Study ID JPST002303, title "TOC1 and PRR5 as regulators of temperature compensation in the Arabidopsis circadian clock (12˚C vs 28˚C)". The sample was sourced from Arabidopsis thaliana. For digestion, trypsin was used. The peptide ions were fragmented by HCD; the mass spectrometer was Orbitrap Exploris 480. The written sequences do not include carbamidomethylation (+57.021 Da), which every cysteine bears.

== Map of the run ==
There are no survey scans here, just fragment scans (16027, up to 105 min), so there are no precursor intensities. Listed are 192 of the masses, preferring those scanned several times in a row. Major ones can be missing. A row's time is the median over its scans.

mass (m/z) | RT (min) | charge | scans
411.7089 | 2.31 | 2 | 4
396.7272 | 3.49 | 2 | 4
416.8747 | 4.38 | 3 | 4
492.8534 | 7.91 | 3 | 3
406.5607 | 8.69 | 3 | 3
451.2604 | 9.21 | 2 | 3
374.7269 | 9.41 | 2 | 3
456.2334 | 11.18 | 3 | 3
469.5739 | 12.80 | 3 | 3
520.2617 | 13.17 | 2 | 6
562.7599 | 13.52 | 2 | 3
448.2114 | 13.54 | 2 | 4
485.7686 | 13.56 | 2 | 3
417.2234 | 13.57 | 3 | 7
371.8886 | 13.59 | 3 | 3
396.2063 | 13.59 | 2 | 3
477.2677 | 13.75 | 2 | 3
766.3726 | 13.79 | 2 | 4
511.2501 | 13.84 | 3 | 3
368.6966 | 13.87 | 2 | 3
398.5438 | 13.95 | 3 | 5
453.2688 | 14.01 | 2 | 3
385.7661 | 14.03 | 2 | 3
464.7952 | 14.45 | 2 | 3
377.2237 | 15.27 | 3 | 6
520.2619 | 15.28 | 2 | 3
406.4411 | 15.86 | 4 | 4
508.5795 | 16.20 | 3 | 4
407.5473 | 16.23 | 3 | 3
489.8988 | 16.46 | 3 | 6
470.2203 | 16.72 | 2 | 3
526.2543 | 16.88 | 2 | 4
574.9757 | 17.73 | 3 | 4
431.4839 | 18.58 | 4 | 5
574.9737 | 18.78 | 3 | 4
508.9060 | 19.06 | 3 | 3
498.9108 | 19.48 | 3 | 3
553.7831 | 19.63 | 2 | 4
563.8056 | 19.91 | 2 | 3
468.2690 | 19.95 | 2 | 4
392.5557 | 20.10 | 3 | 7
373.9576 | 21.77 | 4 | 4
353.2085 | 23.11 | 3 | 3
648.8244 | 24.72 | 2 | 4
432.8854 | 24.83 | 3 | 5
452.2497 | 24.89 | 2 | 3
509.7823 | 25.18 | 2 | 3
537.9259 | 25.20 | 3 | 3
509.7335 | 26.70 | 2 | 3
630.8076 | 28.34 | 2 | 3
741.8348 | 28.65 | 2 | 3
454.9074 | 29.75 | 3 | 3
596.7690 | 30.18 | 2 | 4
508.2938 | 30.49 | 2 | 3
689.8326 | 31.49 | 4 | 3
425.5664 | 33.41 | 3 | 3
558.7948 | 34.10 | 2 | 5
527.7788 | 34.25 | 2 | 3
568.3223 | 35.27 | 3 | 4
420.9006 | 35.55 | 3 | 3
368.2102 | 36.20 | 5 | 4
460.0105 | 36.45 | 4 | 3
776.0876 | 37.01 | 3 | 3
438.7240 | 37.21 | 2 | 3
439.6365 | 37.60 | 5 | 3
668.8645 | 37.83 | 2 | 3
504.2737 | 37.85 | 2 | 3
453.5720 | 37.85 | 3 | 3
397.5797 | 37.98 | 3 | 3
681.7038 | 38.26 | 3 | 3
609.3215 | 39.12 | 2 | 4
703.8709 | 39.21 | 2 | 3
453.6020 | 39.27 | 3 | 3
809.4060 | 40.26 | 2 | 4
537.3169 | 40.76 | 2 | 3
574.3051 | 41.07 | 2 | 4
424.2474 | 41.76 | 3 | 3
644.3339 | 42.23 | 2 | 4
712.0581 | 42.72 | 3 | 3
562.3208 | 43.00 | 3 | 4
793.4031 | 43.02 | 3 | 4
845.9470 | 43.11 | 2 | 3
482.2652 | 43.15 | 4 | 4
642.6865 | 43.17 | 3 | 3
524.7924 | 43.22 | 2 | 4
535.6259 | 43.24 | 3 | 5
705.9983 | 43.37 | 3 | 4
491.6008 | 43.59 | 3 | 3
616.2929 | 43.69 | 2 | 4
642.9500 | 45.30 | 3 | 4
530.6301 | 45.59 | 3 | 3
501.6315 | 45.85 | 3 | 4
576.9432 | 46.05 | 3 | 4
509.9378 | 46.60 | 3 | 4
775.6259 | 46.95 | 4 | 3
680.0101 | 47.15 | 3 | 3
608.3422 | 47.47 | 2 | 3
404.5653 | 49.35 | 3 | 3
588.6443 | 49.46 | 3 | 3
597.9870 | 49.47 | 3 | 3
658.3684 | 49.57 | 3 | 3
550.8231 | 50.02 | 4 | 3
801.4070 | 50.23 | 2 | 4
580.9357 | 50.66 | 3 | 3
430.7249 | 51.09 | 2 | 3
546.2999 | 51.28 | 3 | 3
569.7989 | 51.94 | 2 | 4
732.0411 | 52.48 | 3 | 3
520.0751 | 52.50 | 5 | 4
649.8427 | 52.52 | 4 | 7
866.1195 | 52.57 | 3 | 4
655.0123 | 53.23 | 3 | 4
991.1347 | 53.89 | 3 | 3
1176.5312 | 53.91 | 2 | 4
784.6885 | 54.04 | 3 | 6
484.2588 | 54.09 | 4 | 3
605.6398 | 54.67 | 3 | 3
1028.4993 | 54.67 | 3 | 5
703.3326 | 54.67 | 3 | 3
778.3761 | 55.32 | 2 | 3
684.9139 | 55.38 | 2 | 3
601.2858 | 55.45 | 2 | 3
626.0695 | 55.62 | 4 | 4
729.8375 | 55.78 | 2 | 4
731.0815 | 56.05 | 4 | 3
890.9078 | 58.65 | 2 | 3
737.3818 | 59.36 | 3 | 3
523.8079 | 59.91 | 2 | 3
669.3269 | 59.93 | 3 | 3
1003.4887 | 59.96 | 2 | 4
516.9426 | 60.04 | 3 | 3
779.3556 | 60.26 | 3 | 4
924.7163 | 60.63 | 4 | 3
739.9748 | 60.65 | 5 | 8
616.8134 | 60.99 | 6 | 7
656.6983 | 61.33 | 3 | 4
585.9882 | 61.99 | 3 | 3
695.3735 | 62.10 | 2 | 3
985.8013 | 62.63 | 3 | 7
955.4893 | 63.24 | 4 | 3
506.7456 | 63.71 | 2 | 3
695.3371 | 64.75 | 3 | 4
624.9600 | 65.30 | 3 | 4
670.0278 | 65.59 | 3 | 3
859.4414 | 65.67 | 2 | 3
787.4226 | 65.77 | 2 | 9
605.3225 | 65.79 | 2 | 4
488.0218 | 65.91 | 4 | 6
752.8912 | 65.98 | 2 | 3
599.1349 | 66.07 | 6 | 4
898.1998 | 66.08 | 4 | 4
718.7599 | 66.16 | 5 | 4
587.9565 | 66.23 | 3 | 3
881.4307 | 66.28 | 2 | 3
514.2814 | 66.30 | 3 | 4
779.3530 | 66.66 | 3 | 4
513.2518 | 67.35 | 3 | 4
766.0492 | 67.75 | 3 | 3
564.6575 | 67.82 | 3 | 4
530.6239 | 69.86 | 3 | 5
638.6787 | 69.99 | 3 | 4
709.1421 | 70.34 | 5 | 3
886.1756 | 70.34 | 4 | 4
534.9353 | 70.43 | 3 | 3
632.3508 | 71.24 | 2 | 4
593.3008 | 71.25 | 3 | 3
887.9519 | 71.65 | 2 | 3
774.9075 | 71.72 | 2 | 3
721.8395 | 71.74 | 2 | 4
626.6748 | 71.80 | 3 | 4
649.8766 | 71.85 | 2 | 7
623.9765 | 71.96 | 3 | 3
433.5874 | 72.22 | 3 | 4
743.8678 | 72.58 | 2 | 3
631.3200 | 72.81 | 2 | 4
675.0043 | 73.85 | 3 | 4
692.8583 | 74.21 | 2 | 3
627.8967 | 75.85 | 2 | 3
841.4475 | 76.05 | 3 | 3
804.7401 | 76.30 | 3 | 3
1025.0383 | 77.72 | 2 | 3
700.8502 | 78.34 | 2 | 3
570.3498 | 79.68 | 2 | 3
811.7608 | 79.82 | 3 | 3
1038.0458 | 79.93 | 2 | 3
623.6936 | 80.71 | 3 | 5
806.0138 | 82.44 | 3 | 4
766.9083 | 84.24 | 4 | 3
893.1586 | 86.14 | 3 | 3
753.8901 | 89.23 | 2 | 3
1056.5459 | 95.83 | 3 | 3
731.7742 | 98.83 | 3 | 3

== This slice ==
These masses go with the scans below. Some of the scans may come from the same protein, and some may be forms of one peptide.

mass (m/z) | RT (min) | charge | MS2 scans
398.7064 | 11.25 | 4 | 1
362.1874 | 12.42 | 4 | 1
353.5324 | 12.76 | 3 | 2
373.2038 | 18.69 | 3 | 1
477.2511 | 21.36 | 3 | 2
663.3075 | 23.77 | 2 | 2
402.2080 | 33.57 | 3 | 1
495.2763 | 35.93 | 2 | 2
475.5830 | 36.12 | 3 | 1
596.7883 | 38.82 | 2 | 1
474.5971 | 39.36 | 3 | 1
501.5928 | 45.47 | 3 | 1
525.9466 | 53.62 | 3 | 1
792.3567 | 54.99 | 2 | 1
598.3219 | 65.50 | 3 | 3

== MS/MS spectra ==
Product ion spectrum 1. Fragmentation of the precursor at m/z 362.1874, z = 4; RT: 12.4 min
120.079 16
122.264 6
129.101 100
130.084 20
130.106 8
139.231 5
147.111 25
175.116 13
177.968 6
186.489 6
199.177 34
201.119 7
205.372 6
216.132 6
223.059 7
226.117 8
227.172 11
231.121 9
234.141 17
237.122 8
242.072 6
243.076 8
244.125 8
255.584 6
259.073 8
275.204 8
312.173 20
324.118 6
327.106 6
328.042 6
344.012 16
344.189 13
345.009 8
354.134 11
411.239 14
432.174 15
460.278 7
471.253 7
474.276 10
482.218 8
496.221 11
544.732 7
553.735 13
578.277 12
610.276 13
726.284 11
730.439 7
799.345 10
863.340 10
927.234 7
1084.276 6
Interpretation: IILDKHEDTM[Oxidation]SK [secure, 99%]
From: 26S proteasome non-ATPase regulatory subunit 1 homolog A (RPN2A, O48844) (or a close relative)
Assignments: [(129.10, "y1-H2O"), (130.08, "y1-NH3"), (130.11, "y1-H2O M+1"), (147.11, "y1"), (199.18, "a2"), (216.13, "y2-H2O"), (227.17, "b2"), (234.14, "y2"), (432.17, "y7^2"), (482.22, "y4"), (496.22, "y8^2"), (544.73, "y9-H2O^2"), (553.74, "y9^2"), (578.28, "y10-CH4SO^2"), (610.28, "y10^2"), (726.28, "y6"), (799.35, "y7-CH4SO"), (863.34, "y7")]

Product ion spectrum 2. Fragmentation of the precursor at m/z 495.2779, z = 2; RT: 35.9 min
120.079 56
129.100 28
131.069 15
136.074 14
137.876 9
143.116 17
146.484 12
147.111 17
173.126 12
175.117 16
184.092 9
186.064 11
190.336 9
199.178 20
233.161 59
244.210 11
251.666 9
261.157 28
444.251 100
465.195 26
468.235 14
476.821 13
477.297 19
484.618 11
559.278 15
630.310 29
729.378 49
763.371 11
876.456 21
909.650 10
Interpretation: IFVADPATR [probable, 90%]
From: Serine/threonine-protein kinase SRK2I (SRK2I, Q39193) (or a close relative)
Assignments: [(120.08, "F immonium"), (175.12, "y1"), (233.16, "a2"), (261.16, "b2"), (444.25, "y4"), (559.28, "y5"), (630.31, "y6"), (729.38, "y7"), (876.46, "y8")]

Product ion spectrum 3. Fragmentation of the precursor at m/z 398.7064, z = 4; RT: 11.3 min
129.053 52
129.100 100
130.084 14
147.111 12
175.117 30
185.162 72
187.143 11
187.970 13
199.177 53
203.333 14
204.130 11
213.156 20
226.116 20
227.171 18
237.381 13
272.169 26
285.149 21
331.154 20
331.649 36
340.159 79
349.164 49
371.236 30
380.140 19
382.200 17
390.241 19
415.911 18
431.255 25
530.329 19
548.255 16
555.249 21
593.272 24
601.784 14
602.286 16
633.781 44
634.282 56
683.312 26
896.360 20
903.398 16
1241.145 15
Interpretation: ILVGNKADM[Oxidation]DESKR [probable, 90%]
From: Ras-related protein RABE1c (RABE1C, P28186) (or a close relative)
Assignments: [(175.12, "y1"), (199.18, "a2"), (227.17, "b2"), (390.24, "y3"), (548.26, "y9^2"), (593.27, "b11-NH3^2"), (601.78, "b11^2"), (602.29, "b11^2 M+1"), (633.78, "y11^2"), (634.28, "y11^2 M+1"), (683.31, "y12^2"), (896.36, "y7"), (903.40, "y8-CH4SO")]

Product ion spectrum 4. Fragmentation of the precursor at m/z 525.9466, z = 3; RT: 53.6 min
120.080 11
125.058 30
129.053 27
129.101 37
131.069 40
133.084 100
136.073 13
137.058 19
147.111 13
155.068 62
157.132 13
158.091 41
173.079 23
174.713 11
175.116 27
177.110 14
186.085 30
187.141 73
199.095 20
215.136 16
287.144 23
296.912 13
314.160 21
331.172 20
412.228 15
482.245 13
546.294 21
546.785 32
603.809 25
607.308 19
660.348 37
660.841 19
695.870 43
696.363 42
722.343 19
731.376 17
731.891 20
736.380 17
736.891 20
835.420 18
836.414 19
Interpretation: NAALDKLENEFRR [secure, 99%]
From: Exocyst subunit Exo70 family protein (At4g31540, A0A654FUL8)
Assignments: [(120.08, "F immonium"), (158.09, "a2"), (175.12, "y1"), (186.09, "b2"), (482.25, "y7^2"), (546.29, "y8^2"), (603.81, "y9^2"), (660.35, "y10^2"), (695.87, "y11^2"), (731.38, "y12^2")]

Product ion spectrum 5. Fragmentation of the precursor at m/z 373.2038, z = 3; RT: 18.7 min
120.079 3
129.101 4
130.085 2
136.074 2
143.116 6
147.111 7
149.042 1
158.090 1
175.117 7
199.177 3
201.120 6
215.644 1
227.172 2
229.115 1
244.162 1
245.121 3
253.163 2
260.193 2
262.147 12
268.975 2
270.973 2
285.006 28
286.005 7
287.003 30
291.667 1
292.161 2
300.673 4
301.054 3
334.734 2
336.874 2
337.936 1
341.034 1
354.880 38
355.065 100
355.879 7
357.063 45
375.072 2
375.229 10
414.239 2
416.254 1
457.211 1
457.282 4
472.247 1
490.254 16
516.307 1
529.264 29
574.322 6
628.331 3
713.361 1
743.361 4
Interpretation: LRGSDVDISR [secure, 99%]
From: Sugar transporter ERD6 (ERD6, O04036)
Assignments: [(158.09, "y1-NH3"), (175.12, "y1"), (245.12, "y2-NH3"), (253.16, "b2-NH3"), (262.15, "y2"), (375.23, "y3"), (414.24, "b4"), (472.25, "y4-H2O"), (490.25, "y4"), (529.26, "b5"), (628.33, "b6"), (743.36, "b7")]

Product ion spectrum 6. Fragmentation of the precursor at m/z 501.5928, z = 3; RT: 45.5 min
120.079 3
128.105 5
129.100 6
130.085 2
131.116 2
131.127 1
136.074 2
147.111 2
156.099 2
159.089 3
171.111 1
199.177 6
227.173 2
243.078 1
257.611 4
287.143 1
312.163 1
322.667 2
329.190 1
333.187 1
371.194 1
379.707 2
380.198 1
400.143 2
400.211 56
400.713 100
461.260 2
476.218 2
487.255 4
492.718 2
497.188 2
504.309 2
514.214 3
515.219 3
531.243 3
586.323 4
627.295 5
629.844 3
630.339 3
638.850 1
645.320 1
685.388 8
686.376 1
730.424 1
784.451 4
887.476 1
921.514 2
Interpretation: no confident match

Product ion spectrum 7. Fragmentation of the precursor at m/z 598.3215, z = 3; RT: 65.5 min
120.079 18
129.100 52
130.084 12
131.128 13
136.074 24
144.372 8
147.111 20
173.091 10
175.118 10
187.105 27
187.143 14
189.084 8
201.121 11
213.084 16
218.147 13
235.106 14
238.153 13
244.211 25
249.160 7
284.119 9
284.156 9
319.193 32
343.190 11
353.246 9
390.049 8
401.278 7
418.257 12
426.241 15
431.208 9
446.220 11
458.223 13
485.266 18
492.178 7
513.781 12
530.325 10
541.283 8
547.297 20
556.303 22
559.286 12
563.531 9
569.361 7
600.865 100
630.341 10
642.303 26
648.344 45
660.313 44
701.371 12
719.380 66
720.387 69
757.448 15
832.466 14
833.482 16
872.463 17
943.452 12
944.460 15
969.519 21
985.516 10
Interpretation: DVKDTTISTLATEVTAK [secure, 99%]
From: 26S proteasome non-ATPase regulatory subunit 7 homolog A (RPN8A, O24412) (or a close relative)
Assignments: [(129.10, "y1-H2O"), (130.08, "y1-NH3"), (147.11, "y1"), (187.11, "a2"), (201.12, "y2-NH3"), (218.15, "y2"), (319.19, "y3"), (343.19, "b3"), (418.26, "y4"), (431.21, "int DTTI"), (446.22, "int KDTT"), (458.22, "b4"), (547.30, "y5"), (630.34, "y6-H2O"), (642.30, "b6-H2O"), (648.34, "y6"), (660.31, "b6"), (701.37, "y7-H2O"), (719.38, "y7"), (832.47, "y8"), (943.45, "b9-H2O"), (944.46, "b9-NH3")]

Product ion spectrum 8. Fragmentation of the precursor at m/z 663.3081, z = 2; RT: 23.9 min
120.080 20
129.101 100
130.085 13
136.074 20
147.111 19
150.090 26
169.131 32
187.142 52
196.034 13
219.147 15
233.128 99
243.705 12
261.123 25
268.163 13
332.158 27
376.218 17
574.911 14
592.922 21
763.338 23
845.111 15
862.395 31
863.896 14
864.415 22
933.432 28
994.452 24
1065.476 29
Interpretation: M[Oxidation]IATQEEMSAAK [probable, 90%]
From: NADH dehydrogenase [ubiquinone] 1 beta subcomplex subunit 7 (At2g02050, Q9SKC9)
Assignments: [(129.10, "y1-H2O"), (130.09, "y1-NH3"), (147.11, "y1"), (233.13, "a2"), (261.12, "b2"), (268.16, "b3-CH4SO"), (332.16, "b3"), (376.22, "y4"), (994.45, "y9"), (1065.48, "y10")]

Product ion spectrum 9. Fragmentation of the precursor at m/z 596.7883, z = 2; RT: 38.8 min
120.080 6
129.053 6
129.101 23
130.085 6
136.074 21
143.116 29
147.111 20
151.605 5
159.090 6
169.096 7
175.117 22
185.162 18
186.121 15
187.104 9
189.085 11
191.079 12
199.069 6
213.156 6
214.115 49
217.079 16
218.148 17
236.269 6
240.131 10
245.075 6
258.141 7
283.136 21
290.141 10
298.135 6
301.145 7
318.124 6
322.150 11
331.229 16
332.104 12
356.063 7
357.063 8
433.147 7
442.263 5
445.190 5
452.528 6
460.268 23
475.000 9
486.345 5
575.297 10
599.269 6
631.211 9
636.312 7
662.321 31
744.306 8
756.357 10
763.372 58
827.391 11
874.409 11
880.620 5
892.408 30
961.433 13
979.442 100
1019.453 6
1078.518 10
Interpretation: GGVSEPVCPYK [secure, 99%]
From: MraZ (MQD22.16, F4KIY2)
Assignments: [(129.10, "y1-H2O"), (130.09, "y1-NH3"), (136.07, "Y immonium"), (147.11, "y1"), (169.10, "int VS-H2O"), (186.12, "a3"), (187.10, "int VS"), (189.09, "int SE-CO"), (199.07, "int SE-H2O"), (214.12, "b3"), (217.08, "int SE"), (283.14, "b4-H2O"), (301.15, "b4"), (763.37, "y6"), (874.41, "y7-H2O"), (892.41, "y7"), (961.43, "y8-H2O"), (979.44, "y8"), (1078.52, "y9")]

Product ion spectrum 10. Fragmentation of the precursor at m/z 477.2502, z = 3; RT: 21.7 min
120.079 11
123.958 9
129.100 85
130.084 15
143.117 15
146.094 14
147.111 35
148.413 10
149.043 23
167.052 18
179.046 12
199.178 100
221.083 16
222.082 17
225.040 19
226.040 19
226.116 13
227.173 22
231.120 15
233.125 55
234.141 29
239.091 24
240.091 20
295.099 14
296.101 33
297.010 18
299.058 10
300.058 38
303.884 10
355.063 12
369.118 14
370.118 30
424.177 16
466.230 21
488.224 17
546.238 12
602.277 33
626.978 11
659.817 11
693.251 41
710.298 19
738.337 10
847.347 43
Compared with scan 1, this peptide measures about 15.99 Da lighter. The peaks in common include scan 1's b2, y1 and y2. Moved by the same mass, divided by the ion's charge: scan 1's y4 to 466.23, y6 to 710.30, y7 to 847.35, y7^2 to 424.18, y8^2 to 488.22.
Interpretation: IILDKHEDTMSK [secure, 99%]
From: 26S proteasome non-ATPase regulatory subunit 1 homolog A (RPN2A, O48844) (or a close relative)
Assignments: [(129.10, "y1-H2O"), (130.08, "y1-NH3"), (147.11, "y1"), (199.18, "a2"), (227.17, "b2"), (234.14, "y2"), (424.18, "y7^2"), (466.23, "y4"), (488.22, "y8^2"), (602.28, "y10^2"), (710.30, "y6"), (847.35, "y7")]

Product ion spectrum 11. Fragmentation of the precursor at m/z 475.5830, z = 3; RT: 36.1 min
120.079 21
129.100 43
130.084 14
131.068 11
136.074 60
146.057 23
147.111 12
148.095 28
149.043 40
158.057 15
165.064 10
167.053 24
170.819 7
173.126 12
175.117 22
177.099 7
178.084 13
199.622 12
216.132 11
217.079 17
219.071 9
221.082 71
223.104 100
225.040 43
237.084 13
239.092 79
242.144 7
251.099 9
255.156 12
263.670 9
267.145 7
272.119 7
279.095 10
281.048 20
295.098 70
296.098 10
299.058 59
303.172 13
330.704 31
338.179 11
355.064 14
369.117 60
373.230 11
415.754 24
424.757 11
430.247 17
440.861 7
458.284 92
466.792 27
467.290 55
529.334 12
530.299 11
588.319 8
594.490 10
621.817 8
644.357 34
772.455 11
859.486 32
Interpretation: SYDTVSKDIIQR [probable, 90%]
From: Translation initiation factor eIF2B subunit epsilon (At2g34970, O64760)
Assignments: [(136.07, "Y immonium"), (175.12, "y1"), (223.10, "a2"), (251.10, "b2"), (303.17, "y2"), (430.25, "y7^2"), (529.33, "y4"), (530.30, "y9^2"), (644.36, "y5"), (772.46, "y6"), (859.49, "y7")]

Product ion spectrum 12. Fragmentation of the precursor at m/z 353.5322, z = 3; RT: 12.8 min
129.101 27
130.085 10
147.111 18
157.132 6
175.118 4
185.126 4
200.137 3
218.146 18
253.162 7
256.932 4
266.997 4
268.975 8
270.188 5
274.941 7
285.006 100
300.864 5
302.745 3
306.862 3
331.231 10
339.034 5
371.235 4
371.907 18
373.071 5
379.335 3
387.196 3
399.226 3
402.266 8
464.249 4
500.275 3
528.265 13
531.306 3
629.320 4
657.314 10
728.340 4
Interpretation: IREEEALAK [secure, 99%]
From: NADH dehydrogenase [ubiquinone] 1 beta subcomplex subunit 7 (At2g02050, Q9SKC9)
Assignments: [(129.10, "y1-H2O"), (130.09, "y1-NH3"), (147.11, "y1"), (200.14, "y2-H2O"), (218.15, "y2"), (253.16, "b2-NH3"), (270.19, "b2"), (331.23, "y3"), (371.24, "a3"), (399.23, "b3"), (402.27, "y4"), (464.25, "y8-H2O^2"), (500.28, "a4"), (528.27, "b4"), (531.31, "y5"), (629.32, "a5"), (657.31, "b5"), (728.34, "b6")]

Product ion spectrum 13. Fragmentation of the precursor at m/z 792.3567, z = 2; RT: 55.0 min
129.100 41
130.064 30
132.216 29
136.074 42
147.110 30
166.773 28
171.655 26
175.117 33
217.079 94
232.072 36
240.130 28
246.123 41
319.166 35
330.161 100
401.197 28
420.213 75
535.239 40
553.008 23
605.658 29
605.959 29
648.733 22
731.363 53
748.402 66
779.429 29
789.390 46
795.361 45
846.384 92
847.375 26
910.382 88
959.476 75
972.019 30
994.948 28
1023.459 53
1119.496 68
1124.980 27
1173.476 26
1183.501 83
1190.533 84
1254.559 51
Interpretation: TDIACLDM[Oxidation]LDTGSR [secure, 99%]
From: hypothetical protein (AXX17_At3g48390, A0A384LEC5)
Assignments: [(175.12, "y1"), (217.08, "b2"), (319.17, "y3"), (330.16, "b3"), (401.20, "b4"), (420.21, "y4"), (535.24, "y5"), (731.36, "y7-CH4SO"), (795.36, "y7"), (846.38, "y8-CH4SO"), (910.38, "y8"), (1023.46, "y9"), (1119.50, "y10-CH4SO"), (1183.50, "y10"), (1190.53, "y11-CH4SO")]

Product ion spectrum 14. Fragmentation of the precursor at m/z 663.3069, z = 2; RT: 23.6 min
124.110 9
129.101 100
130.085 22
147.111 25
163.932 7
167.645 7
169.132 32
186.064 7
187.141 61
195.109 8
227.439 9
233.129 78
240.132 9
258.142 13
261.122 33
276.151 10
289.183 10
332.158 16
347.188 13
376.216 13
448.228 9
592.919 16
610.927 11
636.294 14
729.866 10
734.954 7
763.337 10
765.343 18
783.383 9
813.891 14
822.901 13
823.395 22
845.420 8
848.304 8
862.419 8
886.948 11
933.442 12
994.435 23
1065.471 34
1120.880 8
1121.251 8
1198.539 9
Same precursor as scan 8 and at about the same time. Recurring here: that scan's b2, b3, y1, y4, y9 and y10.
Interpretation: M[Oxidation]IATQEEMSAAK [secure, 99%]
From: NADH dehydrogenase [ubiquinone] 1 beta subcomplex subunit 7 (At2g02050, Q9SKC9)
Assignments: [(129.10, "y1-H2O"), (130.09, "y1-NH3"), (147.11, "y1"), (233.13, "a2"), (261.12, "b2"), (289.18, "y3"), (332.16, "b3"), (376.22, "y4"), (636.29, "y6"), (765.34, "y7"), (994.44, "y9"), (1065.47, "y10")]

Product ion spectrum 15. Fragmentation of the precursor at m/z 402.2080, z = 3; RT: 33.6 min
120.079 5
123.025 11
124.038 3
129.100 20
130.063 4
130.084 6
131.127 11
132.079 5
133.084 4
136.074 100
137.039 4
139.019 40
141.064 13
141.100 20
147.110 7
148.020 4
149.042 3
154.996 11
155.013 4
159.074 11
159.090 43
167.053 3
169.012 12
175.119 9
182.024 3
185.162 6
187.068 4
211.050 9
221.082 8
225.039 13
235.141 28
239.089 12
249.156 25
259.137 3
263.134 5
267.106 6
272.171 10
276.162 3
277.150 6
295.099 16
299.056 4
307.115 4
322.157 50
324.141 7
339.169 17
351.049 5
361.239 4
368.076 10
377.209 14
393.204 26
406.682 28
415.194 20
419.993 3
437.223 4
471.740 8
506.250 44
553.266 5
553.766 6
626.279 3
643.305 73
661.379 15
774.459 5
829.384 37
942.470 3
Interpretation: VYLWHETTR [secure, 99%]
From: Photosystem I iron-sulfur center (psaC, P62090)
Assignments: [(136.07, "Y immonium"), (159.09, "W immonium"), (175.12, "y1"), (235.14, "a2"), (249.16, "int YL-CO"), (259.14, "y2-NH3"), (263.13, "b2"), (267.11, "int HE"), (276.16, "y2"), (277.15, "int YL"), (322.16, "y5^2"), (324.14, "int WH"), (377.21, "y3"), (406.68, "y6-NH3^2"), (415.19, "y6^2"), (437.22, "int LWH"), (471.74, "y7^2"), (506.25, "y4"), (553.27, "y8^2"), (553.77, "y8^2 M+1"), (626.28, "y5-NH3"), (643.31, "y5"), (829.38, "y6"), (942.47, "y7")]

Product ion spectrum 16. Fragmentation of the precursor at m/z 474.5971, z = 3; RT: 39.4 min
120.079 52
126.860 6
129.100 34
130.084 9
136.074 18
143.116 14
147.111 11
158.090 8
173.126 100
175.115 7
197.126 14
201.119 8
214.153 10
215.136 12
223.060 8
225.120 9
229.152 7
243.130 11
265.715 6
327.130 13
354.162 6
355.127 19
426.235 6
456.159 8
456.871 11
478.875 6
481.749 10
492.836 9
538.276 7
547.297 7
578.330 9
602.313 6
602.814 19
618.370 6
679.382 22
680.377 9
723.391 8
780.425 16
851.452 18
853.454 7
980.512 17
Interpretation: SLQLEATTQFRK [secure, 99%]
From: Importin subunit alpha-2 (IMPA2, F4JL11)
Assignments: [(120.08, "F immonium"), (129.10, "y1-H2O"), (130.08, "y1-NH3"), (147.11, "y1"), (173.13, "a2"), (201.12, "b2"), (215.14, "int LE-CO"), (225.12, "int LE-H2O"), (243.13, "int LE"), (426.24, "y7^2"), (481.75, "y8-H2O^2"), (547.30, "y9^2"), (578.33, "y4"), (602.31, "y10-H2O^2"), (602.81, "y10-NH3^2"), (679.38, "y5"), (780.43, "y6"), (851.45, "y7"), (980.51, "y8")]

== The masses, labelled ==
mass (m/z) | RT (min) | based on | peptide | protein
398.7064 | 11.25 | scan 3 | ILVGNKADM[Oxidation]DESKR | RABE1C (or a close relative)
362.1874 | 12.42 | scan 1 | IILDKHEDTM[Oxidation]SK | RPN2A (or a close relative)
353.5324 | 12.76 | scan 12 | IREEEALAK | At2g02050
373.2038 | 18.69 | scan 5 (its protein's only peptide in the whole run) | LRGSDVDISR | ERD6 (rests on one peptide)
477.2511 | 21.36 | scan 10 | IILDKHEDTMSK | RPN2A (or a close relative)
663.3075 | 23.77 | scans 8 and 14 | M[Oxidation]IATQEEMSAAK | At2g02050
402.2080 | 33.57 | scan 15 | VYLWHETTR | psaC
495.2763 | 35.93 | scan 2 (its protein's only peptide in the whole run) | IFVADPATR | SRK2I (or a close relative) (rests on one peptide)
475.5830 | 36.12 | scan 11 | SYDTVSKDIIQR | Translation initiation factor eIF2B subunit epsilon (O64760)
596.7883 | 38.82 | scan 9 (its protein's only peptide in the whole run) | GGVSEPVCPYK | MQD22.16 (rests on one peptide)
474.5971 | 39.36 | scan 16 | SLQLEATTQFRK | IMPA2
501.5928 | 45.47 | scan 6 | not assigned | -
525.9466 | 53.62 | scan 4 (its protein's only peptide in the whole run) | NAALDKLENEFRR | Exocyst subunit Exo70 family protein (A0A654FUL8) (rests on one peptide)
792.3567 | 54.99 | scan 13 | TDIACLDM[Oxidation]LDTGSR | hypothetical protein (A0A384LEC5)
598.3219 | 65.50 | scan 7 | DVKDTTISTLATEVTAK | RPN8A (or a close relative)

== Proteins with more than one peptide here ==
- Scans 8, 12 and 14: 2 peptides of NADH dehydrogenase [ubiquinone] 1 beta subcomplex subunit 7 (At2g02050, Q9SKC9). These scans cover residues 10-21 and 76-84 of its 103 residues.